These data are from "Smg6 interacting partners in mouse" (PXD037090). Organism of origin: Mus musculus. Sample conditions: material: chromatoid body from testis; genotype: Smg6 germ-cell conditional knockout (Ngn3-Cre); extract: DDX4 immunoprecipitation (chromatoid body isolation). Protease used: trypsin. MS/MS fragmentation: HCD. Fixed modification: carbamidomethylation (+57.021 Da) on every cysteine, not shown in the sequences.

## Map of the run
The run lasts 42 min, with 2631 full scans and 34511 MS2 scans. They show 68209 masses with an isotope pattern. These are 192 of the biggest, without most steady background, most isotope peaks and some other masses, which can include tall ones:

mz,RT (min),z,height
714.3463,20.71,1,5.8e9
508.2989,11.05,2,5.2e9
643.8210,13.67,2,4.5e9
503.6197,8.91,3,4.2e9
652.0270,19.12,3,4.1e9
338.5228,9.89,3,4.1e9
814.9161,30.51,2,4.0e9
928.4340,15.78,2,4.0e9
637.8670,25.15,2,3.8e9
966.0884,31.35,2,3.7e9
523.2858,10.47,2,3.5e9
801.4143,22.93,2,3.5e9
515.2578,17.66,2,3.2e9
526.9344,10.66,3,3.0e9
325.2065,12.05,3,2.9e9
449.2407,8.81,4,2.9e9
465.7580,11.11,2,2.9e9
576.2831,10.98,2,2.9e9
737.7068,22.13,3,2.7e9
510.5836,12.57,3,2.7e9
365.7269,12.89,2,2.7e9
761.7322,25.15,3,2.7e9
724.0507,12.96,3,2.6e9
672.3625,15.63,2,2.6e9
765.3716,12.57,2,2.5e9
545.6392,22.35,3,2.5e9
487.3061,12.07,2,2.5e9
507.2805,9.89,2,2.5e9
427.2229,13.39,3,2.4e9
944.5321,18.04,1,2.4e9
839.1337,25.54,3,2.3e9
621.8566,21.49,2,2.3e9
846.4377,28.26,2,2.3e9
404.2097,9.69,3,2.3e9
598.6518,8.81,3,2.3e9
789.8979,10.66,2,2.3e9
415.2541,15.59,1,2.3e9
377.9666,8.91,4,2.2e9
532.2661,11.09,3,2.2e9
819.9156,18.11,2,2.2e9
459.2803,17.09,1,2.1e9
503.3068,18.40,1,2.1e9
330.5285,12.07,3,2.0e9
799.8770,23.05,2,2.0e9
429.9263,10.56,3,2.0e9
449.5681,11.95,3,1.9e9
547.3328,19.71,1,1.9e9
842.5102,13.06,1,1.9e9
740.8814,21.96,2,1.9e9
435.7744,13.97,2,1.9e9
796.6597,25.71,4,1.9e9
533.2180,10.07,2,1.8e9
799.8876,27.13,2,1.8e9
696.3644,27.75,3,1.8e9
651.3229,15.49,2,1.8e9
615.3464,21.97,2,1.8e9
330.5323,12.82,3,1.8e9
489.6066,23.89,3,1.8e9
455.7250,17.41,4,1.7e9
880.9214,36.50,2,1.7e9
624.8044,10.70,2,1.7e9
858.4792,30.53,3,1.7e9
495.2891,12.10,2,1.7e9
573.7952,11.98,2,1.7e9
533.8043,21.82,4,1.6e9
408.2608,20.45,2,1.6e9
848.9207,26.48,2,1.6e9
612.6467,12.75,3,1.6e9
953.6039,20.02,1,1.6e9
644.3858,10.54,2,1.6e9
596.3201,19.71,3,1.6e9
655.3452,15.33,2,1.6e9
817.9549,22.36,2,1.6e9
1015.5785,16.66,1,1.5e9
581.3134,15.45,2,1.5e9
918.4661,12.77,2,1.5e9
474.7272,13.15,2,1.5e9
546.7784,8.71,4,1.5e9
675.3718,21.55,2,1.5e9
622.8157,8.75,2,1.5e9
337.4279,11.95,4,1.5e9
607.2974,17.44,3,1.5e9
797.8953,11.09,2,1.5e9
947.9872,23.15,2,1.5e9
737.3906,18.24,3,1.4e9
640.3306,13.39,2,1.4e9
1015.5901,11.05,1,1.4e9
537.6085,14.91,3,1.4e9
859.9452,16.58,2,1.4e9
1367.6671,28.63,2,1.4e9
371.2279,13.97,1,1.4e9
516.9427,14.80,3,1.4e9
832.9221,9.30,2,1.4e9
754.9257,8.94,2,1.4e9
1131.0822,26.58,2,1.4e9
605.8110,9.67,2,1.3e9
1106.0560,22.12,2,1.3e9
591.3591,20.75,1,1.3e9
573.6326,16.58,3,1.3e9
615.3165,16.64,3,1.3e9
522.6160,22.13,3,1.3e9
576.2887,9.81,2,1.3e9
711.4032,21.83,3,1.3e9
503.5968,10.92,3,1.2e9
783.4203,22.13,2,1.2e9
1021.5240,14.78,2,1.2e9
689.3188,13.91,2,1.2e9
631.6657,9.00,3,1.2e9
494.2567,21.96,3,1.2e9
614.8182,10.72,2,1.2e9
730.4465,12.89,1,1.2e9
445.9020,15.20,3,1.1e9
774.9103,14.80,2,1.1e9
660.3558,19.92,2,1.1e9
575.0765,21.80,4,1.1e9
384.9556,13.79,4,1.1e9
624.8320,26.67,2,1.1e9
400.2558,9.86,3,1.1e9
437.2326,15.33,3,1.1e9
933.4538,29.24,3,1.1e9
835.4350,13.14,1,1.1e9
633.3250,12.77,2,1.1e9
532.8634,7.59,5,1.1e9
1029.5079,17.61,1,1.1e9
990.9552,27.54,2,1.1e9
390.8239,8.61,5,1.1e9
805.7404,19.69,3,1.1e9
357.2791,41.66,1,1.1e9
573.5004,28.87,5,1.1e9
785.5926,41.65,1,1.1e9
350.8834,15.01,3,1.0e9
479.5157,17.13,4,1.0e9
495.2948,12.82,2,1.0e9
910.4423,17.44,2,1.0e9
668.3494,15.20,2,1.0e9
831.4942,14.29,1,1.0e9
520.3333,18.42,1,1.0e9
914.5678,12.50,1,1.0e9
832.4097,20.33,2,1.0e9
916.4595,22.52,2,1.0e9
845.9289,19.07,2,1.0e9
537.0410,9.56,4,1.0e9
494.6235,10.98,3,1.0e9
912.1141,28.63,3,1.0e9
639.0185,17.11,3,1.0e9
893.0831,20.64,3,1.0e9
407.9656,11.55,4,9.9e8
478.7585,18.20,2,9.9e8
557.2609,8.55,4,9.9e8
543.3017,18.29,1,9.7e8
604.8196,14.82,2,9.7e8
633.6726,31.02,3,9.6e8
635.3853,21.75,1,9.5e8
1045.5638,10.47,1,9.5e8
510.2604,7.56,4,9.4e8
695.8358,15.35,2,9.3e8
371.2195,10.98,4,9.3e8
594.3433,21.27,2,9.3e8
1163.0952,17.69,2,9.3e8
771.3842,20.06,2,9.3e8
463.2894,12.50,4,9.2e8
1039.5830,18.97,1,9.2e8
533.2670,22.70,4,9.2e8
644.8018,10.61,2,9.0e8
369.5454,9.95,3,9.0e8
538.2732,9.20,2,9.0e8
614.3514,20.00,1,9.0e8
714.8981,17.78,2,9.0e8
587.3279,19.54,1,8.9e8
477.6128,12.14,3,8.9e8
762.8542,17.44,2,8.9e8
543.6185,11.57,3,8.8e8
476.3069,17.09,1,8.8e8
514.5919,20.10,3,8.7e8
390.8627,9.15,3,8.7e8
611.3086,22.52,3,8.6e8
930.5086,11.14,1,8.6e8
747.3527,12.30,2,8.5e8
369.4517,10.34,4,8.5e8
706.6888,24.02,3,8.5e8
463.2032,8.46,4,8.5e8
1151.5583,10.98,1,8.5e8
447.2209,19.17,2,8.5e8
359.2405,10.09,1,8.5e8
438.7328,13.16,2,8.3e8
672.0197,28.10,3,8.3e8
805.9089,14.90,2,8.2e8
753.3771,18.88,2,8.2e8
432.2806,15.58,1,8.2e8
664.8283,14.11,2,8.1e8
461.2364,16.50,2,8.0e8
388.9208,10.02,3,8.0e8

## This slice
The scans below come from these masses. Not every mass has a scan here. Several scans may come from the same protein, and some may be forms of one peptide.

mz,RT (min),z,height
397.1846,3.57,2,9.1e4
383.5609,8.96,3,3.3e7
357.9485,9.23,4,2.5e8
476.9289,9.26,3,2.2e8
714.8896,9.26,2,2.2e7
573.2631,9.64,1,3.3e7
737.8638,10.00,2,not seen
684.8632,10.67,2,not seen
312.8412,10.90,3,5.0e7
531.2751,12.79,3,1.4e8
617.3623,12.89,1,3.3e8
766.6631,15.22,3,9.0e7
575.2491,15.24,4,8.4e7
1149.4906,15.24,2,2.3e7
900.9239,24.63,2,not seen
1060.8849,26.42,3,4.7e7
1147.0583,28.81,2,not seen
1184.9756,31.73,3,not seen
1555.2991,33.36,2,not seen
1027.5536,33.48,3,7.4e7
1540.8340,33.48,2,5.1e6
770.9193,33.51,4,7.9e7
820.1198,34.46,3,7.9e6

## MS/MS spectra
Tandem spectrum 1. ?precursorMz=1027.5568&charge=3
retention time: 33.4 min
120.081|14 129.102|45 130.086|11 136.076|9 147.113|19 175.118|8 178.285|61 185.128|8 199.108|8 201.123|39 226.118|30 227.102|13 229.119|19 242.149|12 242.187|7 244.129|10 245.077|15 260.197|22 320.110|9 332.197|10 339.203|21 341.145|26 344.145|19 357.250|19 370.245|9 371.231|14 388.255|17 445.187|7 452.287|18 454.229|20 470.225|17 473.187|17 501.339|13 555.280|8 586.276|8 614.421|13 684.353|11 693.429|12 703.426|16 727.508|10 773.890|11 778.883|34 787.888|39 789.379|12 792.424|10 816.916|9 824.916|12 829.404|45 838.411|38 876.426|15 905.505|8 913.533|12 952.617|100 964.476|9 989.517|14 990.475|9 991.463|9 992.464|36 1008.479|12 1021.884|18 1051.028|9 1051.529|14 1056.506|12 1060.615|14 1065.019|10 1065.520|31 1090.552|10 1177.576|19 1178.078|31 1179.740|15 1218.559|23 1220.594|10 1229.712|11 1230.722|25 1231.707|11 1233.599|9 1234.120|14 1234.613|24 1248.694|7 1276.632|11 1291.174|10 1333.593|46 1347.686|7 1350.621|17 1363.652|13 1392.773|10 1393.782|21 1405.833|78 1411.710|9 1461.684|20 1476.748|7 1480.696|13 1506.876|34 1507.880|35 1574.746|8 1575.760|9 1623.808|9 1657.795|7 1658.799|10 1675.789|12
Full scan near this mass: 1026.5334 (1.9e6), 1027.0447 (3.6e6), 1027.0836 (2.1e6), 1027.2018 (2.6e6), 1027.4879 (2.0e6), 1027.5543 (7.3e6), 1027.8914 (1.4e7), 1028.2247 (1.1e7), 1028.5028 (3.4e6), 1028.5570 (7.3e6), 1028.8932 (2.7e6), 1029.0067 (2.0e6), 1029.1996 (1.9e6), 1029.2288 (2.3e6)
Call: DLDELSRYPEDKITPENLPQILLQLK (0.99)
Source protein: Matrin-3 (Matr3, Q8K310)
Fragment annotation:
129.102  y1-H2O
130.086  y1-NH3
136.076  Imm-Y
147.113  y1
199.108  TP internal
201.123  a2
226.118  PQ internal
227.102  PE internal
229.119  b2
242.149  QI internal
242.187  y2-H2O
244.129  DK internal
245.077  DE internal
260.197  y2
339.203  LPQ internal
341.145  PEN internal
344.145  b3
370.245  y3-H2O
371.231  y3-NH3
388.255  y3
452.287  LPQI internal
454.229  PENL internal
470.225  PEDK internal
473.187  b4
501.339  y4
586.276  b5
614.421  y5
684.353  PEDKIT internal
693.429  PQILLQ internal
703.426  y12++
727.508  y6
778.883  b13-H2O++
787.888  b13++
829.404  b7
838.411  b14++
952.617  y8
964.476  a8
992.464  b8
1008.479  b17++
1021.884  precursor-NH3+++
1056.506  b18-NH3++
1065.019  b18++
1177.576  b20++
1178.078  b20++ M+1
1179.740  y10
1218.559  b10
1234.120  b21++
1234.613  b21++ M+1
1333.593  b11
1405.833  y12
1461.684  b12
1506.876  y13
1507.880  y13 M+1
1657.795  b14-H2O
1658.799  b14-NH3

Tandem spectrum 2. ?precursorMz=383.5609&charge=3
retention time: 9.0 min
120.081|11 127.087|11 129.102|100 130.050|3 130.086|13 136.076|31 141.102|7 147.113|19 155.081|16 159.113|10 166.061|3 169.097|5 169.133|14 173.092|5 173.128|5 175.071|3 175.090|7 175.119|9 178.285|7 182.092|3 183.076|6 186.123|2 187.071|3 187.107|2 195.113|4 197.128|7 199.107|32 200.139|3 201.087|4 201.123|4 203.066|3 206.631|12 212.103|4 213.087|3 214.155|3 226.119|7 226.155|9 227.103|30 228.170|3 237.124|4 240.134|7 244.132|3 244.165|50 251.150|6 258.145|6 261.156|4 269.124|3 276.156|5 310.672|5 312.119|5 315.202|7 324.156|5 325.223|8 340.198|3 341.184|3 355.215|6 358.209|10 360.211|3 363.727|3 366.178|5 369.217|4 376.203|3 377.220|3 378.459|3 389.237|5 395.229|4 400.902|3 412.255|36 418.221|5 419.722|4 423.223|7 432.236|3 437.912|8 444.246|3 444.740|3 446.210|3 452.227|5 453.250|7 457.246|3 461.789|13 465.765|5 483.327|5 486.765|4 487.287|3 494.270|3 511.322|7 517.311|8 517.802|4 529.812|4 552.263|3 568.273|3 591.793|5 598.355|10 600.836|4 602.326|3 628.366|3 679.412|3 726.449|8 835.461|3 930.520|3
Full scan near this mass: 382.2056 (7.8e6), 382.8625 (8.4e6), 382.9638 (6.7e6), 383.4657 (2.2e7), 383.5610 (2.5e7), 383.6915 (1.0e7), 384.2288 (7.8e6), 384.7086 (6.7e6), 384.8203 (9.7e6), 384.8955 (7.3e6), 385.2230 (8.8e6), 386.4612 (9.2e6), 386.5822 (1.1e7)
Call: PEPVKSVPAPK (0.99)
Source protein: Histone H2B type 1-P (Hist1h2bp, Q8CGP2)
Fragment annotation:
129.102  y1-H2O
130.086  y1-NH3
147.113  y1
199.107  a2
206.631  y4++
226.155  y2-H2O
227.103  b2
244.165  y2
310.672  b6-H2O++
315.202  y3
324.156  b3
325.223  PVK internal
355.215  y7-NH3++
360.211  b7-H2O++
363.727  y7++
369.217  b7++
395.229  y4-NH3
412.255  y4
423.223  b4
444.740  b9-NH3++
461.789  y9++
511.322  y5
517.802  y10-NH3++
598.355  y6
726.449  y7

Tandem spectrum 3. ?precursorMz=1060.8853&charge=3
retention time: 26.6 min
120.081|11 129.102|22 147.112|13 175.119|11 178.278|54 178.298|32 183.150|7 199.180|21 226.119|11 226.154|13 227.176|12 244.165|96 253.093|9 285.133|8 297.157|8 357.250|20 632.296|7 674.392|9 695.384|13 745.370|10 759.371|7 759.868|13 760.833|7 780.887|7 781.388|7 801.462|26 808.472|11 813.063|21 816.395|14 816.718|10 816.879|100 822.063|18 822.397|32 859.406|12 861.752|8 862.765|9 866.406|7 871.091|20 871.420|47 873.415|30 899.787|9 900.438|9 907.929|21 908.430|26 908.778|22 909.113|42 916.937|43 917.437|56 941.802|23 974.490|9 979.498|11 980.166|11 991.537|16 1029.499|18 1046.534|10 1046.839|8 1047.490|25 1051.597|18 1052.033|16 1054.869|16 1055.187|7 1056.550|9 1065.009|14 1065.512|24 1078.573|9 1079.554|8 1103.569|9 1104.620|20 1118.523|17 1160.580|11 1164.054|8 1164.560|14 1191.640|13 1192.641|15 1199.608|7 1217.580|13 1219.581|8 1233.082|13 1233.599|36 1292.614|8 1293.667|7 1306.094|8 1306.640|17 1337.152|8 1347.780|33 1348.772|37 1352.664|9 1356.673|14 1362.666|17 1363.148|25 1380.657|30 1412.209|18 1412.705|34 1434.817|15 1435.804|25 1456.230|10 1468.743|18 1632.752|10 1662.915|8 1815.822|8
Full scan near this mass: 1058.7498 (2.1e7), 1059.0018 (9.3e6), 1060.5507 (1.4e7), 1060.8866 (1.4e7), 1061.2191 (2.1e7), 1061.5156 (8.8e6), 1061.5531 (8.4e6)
Call: M(+15.99)GKLISATVHEDGYEVSIRLNYIQVSNK (0.55)
Source protein: Double zinc ribbon and ankyrin repeat-containing protein 1 (Dzank1, Q8C008), if the peptide is right
Fragment annotation:
129.102  y1-H2O
147.112  y1
674.392  y11++
759.868  b14++
908.430  b17-H2O++
917.437  b17++
1052.033  b19++
1054.869  precursor-H2O+++
1078.573  y9
1347.780  y11
1348.772  y11 M+1
1434.817  y12
1662.915  y14

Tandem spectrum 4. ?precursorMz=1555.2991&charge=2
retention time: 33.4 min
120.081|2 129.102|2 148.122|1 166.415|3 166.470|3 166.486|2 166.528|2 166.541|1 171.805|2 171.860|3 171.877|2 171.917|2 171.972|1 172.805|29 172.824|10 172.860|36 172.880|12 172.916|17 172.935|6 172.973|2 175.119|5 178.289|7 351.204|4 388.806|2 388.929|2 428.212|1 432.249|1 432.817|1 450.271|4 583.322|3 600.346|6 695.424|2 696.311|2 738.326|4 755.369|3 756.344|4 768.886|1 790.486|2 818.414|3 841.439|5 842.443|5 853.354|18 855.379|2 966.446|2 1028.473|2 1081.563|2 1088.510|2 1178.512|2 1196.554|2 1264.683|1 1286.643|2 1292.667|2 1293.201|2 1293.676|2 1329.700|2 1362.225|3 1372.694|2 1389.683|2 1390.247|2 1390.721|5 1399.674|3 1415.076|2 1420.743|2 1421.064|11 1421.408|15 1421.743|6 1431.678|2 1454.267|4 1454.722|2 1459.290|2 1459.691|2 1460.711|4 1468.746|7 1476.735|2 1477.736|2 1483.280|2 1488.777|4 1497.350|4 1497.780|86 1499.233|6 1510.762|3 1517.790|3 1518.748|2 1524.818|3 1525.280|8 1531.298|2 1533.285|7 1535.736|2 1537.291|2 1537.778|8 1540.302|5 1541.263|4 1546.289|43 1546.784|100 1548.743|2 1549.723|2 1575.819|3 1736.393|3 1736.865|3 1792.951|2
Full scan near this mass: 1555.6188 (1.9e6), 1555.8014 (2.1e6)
Call: DSQGHGRDLSAAGIGLLAAATQSLSMPASLGR at M+1 (0.70); DSQGHGRDLSAAGIGLLAAATQ(+0.98)SLSMPASLGR (0.05)
Source protein: Matrin-3 (Matr3, Q8K310), if the peptide is right
Fragment annotation (first sequence):
175.119  y1
432.249  y4
583.322  y6-NH3
600.346  y6
738.326  b7
818.414  y8
853.354  b8
966.446  b9
1178.512  b12-NH3
1372.694  y14-NH3
1488.777  y31-NH3++
1518.748  b16-NH3
1535.736  b16
1546.289  precursor-NH3++
1546.784  precursor-NH3++ M+1

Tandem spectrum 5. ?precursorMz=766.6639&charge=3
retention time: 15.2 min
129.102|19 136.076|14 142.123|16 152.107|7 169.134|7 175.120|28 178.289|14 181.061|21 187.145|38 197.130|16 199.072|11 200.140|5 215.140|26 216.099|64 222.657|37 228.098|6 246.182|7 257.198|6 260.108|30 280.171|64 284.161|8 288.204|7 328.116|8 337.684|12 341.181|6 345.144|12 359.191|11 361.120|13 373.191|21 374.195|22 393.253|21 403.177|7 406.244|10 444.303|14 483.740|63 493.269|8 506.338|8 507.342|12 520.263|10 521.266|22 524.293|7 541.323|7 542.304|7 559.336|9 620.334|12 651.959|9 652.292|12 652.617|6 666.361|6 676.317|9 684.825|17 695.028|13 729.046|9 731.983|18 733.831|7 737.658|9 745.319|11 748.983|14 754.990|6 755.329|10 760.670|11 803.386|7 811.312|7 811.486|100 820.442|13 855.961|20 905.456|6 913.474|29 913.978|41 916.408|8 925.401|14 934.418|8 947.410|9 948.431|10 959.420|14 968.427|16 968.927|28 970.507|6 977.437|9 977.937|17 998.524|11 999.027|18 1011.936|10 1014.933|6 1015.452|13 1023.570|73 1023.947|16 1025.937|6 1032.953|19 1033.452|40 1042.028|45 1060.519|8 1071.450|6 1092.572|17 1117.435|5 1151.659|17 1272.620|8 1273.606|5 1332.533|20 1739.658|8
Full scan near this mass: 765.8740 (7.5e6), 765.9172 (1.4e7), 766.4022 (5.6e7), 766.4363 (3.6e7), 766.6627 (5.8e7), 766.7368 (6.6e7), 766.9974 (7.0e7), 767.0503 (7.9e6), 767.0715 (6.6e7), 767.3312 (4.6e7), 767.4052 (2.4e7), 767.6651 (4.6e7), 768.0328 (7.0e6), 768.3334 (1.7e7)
Call: SQESGYYDRMDYEDDRLR (0.99)
Source protein: Matrin-3 (Matr3, Q8K310)
Fragment annotation:
136.076  Imm-Y
175.120  y1
199.072  b2-NH3
216.099  b2
222.657  y3++
280.171  y4++
288.204  y2
328.116  b3-NH3
337.684  y5++
345.144  b3
403.177  DRM internal
444.303  y3
483.740  y7++
541.323  y4-H2O
542.304  y4-NH3
559.336  y4
651.959  y15+++
652.292  y15+++ M+1
676.317  y10-NH3++
684.825  y10++
733.831  y11-NH3++
737.658  y17+++
760.670  precursor-H2O+++
925.401  y14-NH3++
968.427  y15-H2O++
968.927  y15-NH3++
977.437  y15++
977.937  y15++ M+1
1032.953  y16-H2O++
1033.452  y16-NH3++
1332.533  b11
1739.658  b14

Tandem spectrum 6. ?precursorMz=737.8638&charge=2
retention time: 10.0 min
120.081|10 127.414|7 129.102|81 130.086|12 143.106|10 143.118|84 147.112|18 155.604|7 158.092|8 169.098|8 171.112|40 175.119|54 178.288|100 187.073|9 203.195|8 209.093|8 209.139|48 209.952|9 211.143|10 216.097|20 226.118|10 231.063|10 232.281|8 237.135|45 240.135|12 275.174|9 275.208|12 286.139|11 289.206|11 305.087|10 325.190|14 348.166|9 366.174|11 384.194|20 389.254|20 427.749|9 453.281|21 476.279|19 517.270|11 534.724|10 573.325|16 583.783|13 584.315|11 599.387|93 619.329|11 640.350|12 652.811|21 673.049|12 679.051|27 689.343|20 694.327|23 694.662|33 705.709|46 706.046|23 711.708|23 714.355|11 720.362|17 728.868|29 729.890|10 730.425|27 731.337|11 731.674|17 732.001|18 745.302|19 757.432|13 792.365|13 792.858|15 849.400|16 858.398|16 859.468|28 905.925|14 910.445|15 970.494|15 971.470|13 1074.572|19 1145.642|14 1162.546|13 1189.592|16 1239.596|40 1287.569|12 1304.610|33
Call: AVDDSQEMPLNKK (0.99)
Source protein: THO complex subunit 2 (Thoc2l, E9Q5E2)
Fragment annotation:
129.102  y1-H2O
130.086  y1-NH3
143.118  a2
147.112  y1
171.112  b2
275.208  y2
286.139  b3
389.254  y3
453.281  PLNK internal
599.387  y5
652.811  y11++
728.868  precursor-H2O++
730.425  y6
745.302  b7
859.468  y7
970.494  y8-NH3
1074.572  y9
1189.592  y10
1287.569  y11-NH3
1304.610  y11

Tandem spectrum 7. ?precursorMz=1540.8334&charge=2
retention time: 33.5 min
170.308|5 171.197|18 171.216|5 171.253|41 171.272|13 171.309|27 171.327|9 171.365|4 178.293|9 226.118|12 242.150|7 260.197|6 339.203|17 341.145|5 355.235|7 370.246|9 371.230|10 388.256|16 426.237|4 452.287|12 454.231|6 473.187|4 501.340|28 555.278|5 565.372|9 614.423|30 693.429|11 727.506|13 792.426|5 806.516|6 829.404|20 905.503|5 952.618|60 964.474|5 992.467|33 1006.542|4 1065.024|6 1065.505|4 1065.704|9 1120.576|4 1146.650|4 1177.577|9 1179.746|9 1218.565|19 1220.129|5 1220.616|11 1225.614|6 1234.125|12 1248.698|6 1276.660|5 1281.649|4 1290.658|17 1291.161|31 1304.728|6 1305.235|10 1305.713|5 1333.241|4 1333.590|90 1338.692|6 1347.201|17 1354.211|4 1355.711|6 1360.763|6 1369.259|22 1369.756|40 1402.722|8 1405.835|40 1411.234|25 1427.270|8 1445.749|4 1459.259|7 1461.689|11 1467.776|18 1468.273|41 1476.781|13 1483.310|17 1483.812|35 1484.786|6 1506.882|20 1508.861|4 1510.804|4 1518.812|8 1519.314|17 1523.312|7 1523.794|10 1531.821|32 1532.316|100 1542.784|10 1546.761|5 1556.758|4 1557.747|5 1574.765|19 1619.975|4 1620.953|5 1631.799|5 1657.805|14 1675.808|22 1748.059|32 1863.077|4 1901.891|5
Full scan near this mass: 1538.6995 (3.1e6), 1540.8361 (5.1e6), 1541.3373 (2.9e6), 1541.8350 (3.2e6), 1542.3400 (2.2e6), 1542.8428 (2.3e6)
The same neutral mass as scan 1, in a different charge state and at about the same time. Shared peaks include scan 1's y3, y4, y5, y6, y8, y10, y12 and y13.
Call: DLDELSRYPEDKITPENLPQILLQLK (0.99)
Source protein: Matrin-3 (Matr3, Q8K310)
Fragment annotation:
226.118  PQ internal
242.150  QI internal
260.197  y2
339.203  LPQ internal
341.145  PEN internal
355.235  QIL internal
370.246  y3-H2O
371.230  y3-NH3
388.256  y3
452.287  LPQI internal
454.231  PENL internal
473.187  b4
501.340  y4
565.372  PQILL internal
614.423  y5
693.429  PQILLQ internal
727.506  y6
829.404  b7
952.618  y8
964.474  a8
992.467  b8
1065.024  b18++
1065.704  y9
1177.577  b20++
1179.746  y10
1218.565  b10
1225.614  b21-NH3++
1234.125  b21++
1281.649  b22-H2O++
1290.658  b22++
1291.161  b22++ M+1
1304.728  y22++
1305.235  y22++ M+1
1333.590  b11
1338.692  b23-NH3++
1347.201  b23++
1360.763  y23-NH3++
1369.259  y23++
1369.756  y23++ M+1
1402.722  b24-NH3++
1405.835  y12
1411.234  b24++
1459.259  b25-NH3++
1461.689  b12
1467.776  b25++
1468.273  b25++ M+1
1483.310  y25++
1483.812  y25++ M+1
1506.882  y13
1531.821  precursor-H2O++
1532.316  precursor-NH3++
1556.758  b13-H2O
1557.747  b13-NH3
1574.765  b13
1619.975  y14
1657.805  b14-H2O
1675.808  b14
1748.059  y15
1863.077  y16
1901.891  b16

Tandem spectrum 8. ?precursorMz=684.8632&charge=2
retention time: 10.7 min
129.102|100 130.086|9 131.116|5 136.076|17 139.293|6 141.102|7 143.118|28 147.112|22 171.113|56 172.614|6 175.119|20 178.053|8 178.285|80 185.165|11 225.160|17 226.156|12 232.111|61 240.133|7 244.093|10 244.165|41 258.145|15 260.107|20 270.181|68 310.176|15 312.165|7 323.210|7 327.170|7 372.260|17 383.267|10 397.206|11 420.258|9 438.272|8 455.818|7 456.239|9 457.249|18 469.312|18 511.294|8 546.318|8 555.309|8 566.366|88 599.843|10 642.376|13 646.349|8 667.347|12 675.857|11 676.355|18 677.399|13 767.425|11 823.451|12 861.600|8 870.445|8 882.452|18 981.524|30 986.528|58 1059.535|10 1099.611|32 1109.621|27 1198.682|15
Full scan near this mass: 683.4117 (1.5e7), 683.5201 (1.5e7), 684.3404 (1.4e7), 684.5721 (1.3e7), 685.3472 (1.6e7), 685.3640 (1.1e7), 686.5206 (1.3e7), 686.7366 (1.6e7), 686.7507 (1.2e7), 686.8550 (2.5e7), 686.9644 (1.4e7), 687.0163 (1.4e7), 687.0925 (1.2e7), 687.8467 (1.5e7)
Call: CVKVDLSEKYK (0.99)
Source protein: Matrin-3 (Matr3, Q8K310)
Fragment annotation:
129.102  y1-H2O
130.086  y1-NH3
136.076  Imm-Y
147.112  y1
232.111  a2
260.107  b2
310.176  y2
420.258  y3-H2O
438.272  y3
546.318  y9-H2O++
555.309  y9++
675.857  precursor-H2O++
676.355  precursor-NH3++
767.425  y6
882.452  y7
981.524  y8
1059.535  b9
1109.621  y9
Apparently also in the isolation window: AVVIYQEPPPKK [z=2] - b2 171.113, b3 270.181, y3 372.260, b4 383.267, y4 469.312, y5 566.366, y8 986.528, y9 1099.611, y10 1198.682

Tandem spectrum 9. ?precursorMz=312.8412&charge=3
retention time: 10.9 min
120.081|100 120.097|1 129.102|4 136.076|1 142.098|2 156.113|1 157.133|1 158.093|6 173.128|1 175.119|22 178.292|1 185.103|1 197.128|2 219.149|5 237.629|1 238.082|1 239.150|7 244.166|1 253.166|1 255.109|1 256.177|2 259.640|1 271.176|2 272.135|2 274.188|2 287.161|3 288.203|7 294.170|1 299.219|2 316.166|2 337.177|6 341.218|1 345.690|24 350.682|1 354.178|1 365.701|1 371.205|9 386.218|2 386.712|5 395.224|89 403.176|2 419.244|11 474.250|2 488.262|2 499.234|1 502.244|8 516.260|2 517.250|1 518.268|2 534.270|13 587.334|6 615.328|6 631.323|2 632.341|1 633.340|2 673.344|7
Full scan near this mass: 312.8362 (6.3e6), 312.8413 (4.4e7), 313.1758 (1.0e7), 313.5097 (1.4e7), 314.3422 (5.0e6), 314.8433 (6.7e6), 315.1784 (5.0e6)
Call: FVRDMIR (0.99)
Source protein: Large ribosomal subunit protein eL36 (Rpl36, P47964)
Fragment annotation:
120.081  Imm-F
158.093  y1-NH3
175.119  y1
219.149  a2
256.177  VR internal
259.640  b4++
271.176  y2-NH3
272.135  RD internal
288.203  y2
337.177  y5-NH3++
345.690  y5++
371.205  VRD internal
386.218  b3-NH3
386.712  y6-NH3++
395.224  y6++
403.176  RDM internal
419.244  y3
502.244  VRDM internal
516.260  y4-H2O
518.268  b4
534.270  y4
673.344  y5-NH3

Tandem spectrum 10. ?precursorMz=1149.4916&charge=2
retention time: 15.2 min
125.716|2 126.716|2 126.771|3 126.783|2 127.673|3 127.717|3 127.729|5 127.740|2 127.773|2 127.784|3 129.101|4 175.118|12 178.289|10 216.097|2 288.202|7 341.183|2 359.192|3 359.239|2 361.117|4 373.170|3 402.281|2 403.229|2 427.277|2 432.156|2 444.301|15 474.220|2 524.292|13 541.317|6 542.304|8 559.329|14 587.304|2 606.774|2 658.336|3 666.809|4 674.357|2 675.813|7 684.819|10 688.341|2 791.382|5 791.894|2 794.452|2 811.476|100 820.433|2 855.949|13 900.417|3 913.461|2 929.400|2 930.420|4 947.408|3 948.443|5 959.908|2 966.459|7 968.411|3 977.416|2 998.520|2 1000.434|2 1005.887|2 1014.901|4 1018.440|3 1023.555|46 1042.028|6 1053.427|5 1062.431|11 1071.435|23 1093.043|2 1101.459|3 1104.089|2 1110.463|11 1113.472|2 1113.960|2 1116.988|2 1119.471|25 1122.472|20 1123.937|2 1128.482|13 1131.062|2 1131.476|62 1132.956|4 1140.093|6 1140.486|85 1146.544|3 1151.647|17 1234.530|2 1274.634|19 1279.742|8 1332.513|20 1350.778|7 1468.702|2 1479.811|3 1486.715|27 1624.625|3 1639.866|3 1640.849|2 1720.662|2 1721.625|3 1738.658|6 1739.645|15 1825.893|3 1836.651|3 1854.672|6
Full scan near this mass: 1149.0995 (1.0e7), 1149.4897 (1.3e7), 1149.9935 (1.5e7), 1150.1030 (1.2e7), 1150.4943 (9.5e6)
Same neutral mass as scan 5, in a different charge state and at about the same time. Shared peaks include scan 5's b11, b14, y1, y2, y3, y4, y10++ and y15++.
Call: SQESGYYDRMDYEDDRLR (0.99)
Source protein: Matrin-3 (Matr3, Q8K310)
Fragment annotation:
175.118  y1
216.097  b2
288.202  y2
427.277  y3-NH3
444.301  y3
541.317  y4-H2O
542.304  y4-NH3
559.329  y4
606.774  y9++
674.357  y5
675.813  y10-H2O++
684.819  y10++
948.443  y7-H2O
966.459  y7
968.411  y15-H2O++
977.416  y15++
1005.887  b16++
1053.427  b17-H2O++
1062.431  b17++
1140.486  precursor-H2O++
1332.513  b11
1624.625  b13
1721.625  b14-H2O
1739.645  b14
1836.651  b15-H2O
1854.672  b15

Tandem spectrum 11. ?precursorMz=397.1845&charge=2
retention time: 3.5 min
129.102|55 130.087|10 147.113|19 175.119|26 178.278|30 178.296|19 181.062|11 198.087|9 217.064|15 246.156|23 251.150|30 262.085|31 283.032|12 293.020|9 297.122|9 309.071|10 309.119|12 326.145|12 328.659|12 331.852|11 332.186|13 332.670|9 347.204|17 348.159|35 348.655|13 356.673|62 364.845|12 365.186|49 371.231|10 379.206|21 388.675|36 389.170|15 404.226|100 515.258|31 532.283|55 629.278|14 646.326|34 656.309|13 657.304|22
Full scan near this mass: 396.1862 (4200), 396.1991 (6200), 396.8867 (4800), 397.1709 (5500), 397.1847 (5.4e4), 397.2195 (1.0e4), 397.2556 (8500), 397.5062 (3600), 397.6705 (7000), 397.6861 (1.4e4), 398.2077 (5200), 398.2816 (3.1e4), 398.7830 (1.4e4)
Call: M(+15.99)NQGTAR (0.99)
Source protein: Matrin-3 (Matr3, Q8K310)
Fragment annotation:
175.119  y1
198.087  b2-CH4SO
246.156  y2
262.085  b2
326.145  b3-CH4SO
347.204  y3
365.186  precursor-CH4SO++
388.675  precursor-NH3++
404.226  y4
515.258  y5-NH3
532.283  y5
646.326  y6

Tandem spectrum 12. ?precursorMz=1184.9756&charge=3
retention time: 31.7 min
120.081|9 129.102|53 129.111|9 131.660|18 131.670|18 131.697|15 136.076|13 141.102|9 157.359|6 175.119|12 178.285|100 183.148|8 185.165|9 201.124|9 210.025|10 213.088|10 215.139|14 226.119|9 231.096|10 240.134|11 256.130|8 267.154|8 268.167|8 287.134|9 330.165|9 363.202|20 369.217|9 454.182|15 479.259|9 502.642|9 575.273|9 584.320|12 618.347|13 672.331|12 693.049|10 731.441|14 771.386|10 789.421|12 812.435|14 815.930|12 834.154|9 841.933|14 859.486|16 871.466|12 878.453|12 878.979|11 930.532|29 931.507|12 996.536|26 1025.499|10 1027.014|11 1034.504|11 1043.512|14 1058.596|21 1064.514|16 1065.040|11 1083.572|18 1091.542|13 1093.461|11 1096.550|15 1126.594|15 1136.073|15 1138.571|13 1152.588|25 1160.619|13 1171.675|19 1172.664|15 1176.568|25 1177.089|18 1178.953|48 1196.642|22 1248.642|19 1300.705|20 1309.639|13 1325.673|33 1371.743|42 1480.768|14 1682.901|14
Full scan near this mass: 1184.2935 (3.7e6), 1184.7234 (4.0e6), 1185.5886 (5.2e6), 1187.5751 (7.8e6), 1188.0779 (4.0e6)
Call: RLEGQVEALSLEASQALQEKAELQAQLAALSTR at M+1 (0.99)
Source protein: Golgin subfamily A member 3 (Golga3, P55937)
Fragment annotation:
129.111  a1
175.119  y1
287.134  ASQ internal
330.165  SLE internal
363.202  y3
584.320  b5
618.347  y6
731.441  y7
812.435  b7
841.933  b16++
859.486  y8
878.979  y16++
930.532  y9
996.536  b9
1027.014  b19++
1058.596  y10
1083.572  b10
1126.594  b21++
1171.675  y11
1178.953  precursor-NH3+++
1196.642  b11
1300.705  y12
1371.743  y13
1682.901  b16

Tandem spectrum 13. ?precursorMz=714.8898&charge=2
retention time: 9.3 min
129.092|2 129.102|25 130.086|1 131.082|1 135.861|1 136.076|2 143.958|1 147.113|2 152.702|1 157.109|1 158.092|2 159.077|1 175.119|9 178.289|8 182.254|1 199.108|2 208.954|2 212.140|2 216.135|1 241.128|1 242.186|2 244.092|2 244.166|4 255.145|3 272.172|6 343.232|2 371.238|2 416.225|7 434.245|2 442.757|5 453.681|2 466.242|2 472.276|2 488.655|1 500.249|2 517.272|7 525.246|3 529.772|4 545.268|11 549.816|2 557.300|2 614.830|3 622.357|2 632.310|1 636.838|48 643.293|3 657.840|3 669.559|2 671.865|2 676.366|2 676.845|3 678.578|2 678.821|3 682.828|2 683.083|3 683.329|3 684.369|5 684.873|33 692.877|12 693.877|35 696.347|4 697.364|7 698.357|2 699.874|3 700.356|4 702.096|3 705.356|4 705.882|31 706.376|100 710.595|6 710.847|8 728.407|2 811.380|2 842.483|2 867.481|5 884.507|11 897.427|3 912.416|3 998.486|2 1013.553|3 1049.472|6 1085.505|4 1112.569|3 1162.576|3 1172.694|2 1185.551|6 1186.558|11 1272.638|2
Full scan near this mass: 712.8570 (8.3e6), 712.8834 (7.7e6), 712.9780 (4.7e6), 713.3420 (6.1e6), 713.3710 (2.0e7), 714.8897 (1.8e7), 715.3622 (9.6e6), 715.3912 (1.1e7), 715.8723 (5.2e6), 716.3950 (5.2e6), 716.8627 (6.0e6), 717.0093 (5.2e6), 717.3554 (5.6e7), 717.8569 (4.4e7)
Call: SATREPPYRVPR (0.99)
Source protein: Matrin-3 (Matr3, Q8K310)
Fragment annotation:
131.082  a2
136.076  Imm-Y
157.109  y1-H2O
158.092  y1-NH3
159.077  b2
175.119  y1
255.145  y2-NH3
272.172  y2
371.238  y3
416.225  b4
434.245  y7-NH3++
442.757  y7++
517.272  a5
529.772  b9++
545.268  b5
705.882  precursor-H2O++
706.376  precursor-NH3++
867.481  y7-NH3
884.507  y7
1013.553  y8

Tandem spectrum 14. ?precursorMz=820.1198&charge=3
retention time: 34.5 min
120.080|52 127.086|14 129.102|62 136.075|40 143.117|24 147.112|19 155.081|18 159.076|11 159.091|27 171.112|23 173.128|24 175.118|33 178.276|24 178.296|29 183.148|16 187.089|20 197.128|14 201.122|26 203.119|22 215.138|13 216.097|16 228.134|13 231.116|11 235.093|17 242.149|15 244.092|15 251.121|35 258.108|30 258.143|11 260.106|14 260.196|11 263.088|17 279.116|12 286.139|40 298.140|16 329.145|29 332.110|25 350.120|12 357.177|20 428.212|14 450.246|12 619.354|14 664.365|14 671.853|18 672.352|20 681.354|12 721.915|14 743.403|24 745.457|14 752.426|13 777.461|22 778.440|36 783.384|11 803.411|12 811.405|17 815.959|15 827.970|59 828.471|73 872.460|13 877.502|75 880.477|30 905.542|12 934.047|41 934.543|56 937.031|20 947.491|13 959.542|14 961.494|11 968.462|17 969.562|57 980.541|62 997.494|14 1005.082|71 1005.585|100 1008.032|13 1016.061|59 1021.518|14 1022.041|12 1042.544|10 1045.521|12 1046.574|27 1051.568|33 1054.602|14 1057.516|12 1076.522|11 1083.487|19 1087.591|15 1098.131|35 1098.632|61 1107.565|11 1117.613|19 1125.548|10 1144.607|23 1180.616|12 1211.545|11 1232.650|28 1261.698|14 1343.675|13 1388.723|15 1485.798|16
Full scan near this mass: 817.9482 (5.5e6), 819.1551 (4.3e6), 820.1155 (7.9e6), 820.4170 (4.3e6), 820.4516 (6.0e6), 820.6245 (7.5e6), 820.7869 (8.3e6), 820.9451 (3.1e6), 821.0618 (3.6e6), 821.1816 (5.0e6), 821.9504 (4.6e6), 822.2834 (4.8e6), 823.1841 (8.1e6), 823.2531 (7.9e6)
Call: VADAAASLEQQLEQVKLTLFQR (0.90)
Source protein: Golgin subfamily A member 3 (Golga3, P55937)
Fragment annotation:
120.080  Imm-F
143.117  a2
171.112  b2
175.118  y1
258.108  ADA internal
258.143  a3
286.139  b3
329.145  ADAA internal
357.177  b4
428.212  b5
450.246  y3
664.365  y5
681.354  b8-H2O
777.461  y6
815.959  y13++
880.477  y14++
905.542  y7
937.031  y15++
980.541  y16++
1016.061  y17++
1051.568  y18++
1144.607  y20++

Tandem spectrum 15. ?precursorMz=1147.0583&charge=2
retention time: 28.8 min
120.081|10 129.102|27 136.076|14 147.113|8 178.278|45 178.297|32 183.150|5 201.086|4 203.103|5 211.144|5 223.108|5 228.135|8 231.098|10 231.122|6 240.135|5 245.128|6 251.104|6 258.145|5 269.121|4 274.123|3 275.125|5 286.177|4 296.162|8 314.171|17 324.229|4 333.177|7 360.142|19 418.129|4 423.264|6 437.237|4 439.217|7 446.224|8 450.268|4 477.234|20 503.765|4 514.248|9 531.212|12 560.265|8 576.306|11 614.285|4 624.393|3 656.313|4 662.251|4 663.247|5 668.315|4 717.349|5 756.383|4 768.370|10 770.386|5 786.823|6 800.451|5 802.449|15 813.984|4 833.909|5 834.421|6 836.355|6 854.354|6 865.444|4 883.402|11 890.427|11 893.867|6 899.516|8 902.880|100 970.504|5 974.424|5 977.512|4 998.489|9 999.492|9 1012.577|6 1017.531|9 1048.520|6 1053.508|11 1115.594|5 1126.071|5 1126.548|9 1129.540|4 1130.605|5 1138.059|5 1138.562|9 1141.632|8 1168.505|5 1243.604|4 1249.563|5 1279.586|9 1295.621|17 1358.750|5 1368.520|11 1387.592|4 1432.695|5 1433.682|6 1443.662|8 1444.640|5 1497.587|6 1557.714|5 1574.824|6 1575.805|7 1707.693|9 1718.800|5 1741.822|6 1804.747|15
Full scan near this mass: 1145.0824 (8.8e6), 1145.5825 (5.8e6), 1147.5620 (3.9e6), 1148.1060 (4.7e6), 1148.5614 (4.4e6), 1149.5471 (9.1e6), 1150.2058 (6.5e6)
Call: SYFSSFTDDIISQPMLKGEK (0.90)
Source protein: Mitochondrial import receptor subunit TOM70 (Tomm70, Q9CZW5)
Fragment annotation:
120.081  Imm-F
129.102  y1-H2O
136.076  Imm-Y
147.113  y1
223.108  a2
251.104  b2
258.145  y2-H2O
333.177  y3
802.449  y7
1017.531  y9
1130.605  y10
1138.059  precursor-H2O++
1138.562  precursor-NH3++
1358.750  y12
1574.824  y14

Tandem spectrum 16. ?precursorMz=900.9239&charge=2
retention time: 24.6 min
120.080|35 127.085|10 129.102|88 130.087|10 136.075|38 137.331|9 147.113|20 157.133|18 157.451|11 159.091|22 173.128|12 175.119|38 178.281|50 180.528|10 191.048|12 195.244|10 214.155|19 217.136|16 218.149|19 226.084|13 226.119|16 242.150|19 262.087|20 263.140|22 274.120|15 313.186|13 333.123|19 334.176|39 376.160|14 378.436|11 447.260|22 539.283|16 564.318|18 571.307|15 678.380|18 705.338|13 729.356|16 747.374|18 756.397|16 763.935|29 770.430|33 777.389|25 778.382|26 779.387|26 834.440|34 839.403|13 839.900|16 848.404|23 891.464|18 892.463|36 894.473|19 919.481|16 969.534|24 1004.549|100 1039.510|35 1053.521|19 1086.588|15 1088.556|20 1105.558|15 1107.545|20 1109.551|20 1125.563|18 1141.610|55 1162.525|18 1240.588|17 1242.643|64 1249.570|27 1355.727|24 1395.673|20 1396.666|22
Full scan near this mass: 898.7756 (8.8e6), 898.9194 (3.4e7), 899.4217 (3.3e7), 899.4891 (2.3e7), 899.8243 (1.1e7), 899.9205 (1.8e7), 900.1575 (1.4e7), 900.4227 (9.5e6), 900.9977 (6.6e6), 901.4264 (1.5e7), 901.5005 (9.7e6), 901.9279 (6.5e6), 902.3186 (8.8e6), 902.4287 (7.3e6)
Call: unidentified

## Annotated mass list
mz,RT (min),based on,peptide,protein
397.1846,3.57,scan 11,M(+15.99)NQGTAR,Matr3
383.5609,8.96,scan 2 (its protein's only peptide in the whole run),PEPVKSVPAPK,Hist1h2bp (rests on one peptide)
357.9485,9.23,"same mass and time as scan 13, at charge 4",SATREPPYRVPR,Matr3
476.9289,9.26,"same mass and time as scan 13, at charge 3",SATREPPYRVPR,Matr3
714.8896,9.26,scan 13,SATREPPYRVPR,Matr3
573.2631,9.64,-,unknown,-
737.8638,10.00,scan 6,AVDDSQEMPLNKK,Thoc2l
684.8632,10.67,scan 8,CVKVDLSEKYK,Matr3
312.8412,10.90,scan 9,FVRDMIR,Rpl36
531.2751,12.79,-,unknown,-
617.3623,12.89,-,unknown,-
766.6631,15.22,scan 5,SQESGYYDRMDYEDDRLR,Matr3
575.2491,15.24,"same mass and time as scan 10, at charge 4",SQESGYYDRMDYEDDRLR,Matr3
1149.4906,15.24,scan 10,SQESGYYDRMDYEDDRLR,Matr3
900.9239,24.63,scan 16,unknown,-
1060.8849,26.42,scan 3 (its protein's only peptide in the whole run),M(+15.99)GKLISATVHEDGYEVSIRLNYIQVSNK (uncertain),"Dzank1, if the peptide is right (rests on one peptide)"
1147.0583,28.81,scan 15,SYFSSFTDDIISQPMLKGEK,Tomm70
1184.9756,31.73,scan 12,RLEGQVEALSLEASQALQEKAELQAQLAALSTR at M+1,Golga3
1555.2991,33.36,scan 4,DSQGHGRDLSAAGIGLLAAATQSLSMPASLGR at M+1 (uncertain),"Matr3, if the peptide is right"
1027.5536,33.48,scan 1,DLDELSRYPEDKITPENLPQILLQLK,Matr3
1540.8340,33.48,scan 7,DLDELSRYPEDKITPENLPQILLQLK,Matr3
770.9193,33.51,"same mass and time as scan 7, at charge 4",DLDELSRYPEDKITPENLPQILLQLK,Matr3
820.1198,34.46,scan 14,VADAAASLEQQLEQVKLTLFQR,Golga3

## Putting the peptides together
- Scans 1, 5, 7, 8, 10, 11 and 13: 5 peptides of Matrin-3 (Matr3, Q8K310). These scans cover residues 45-51, 121-146, 164-175, 208-225 and 563-573 of its 846 residues. Scan 4 may belong here too.
- Scans 12 and 14: 2 peptides of Golgin subfamily A member 3 (Golga3, P55937). These scans cover residues 412-444 and 683-704 of its 1487 residues.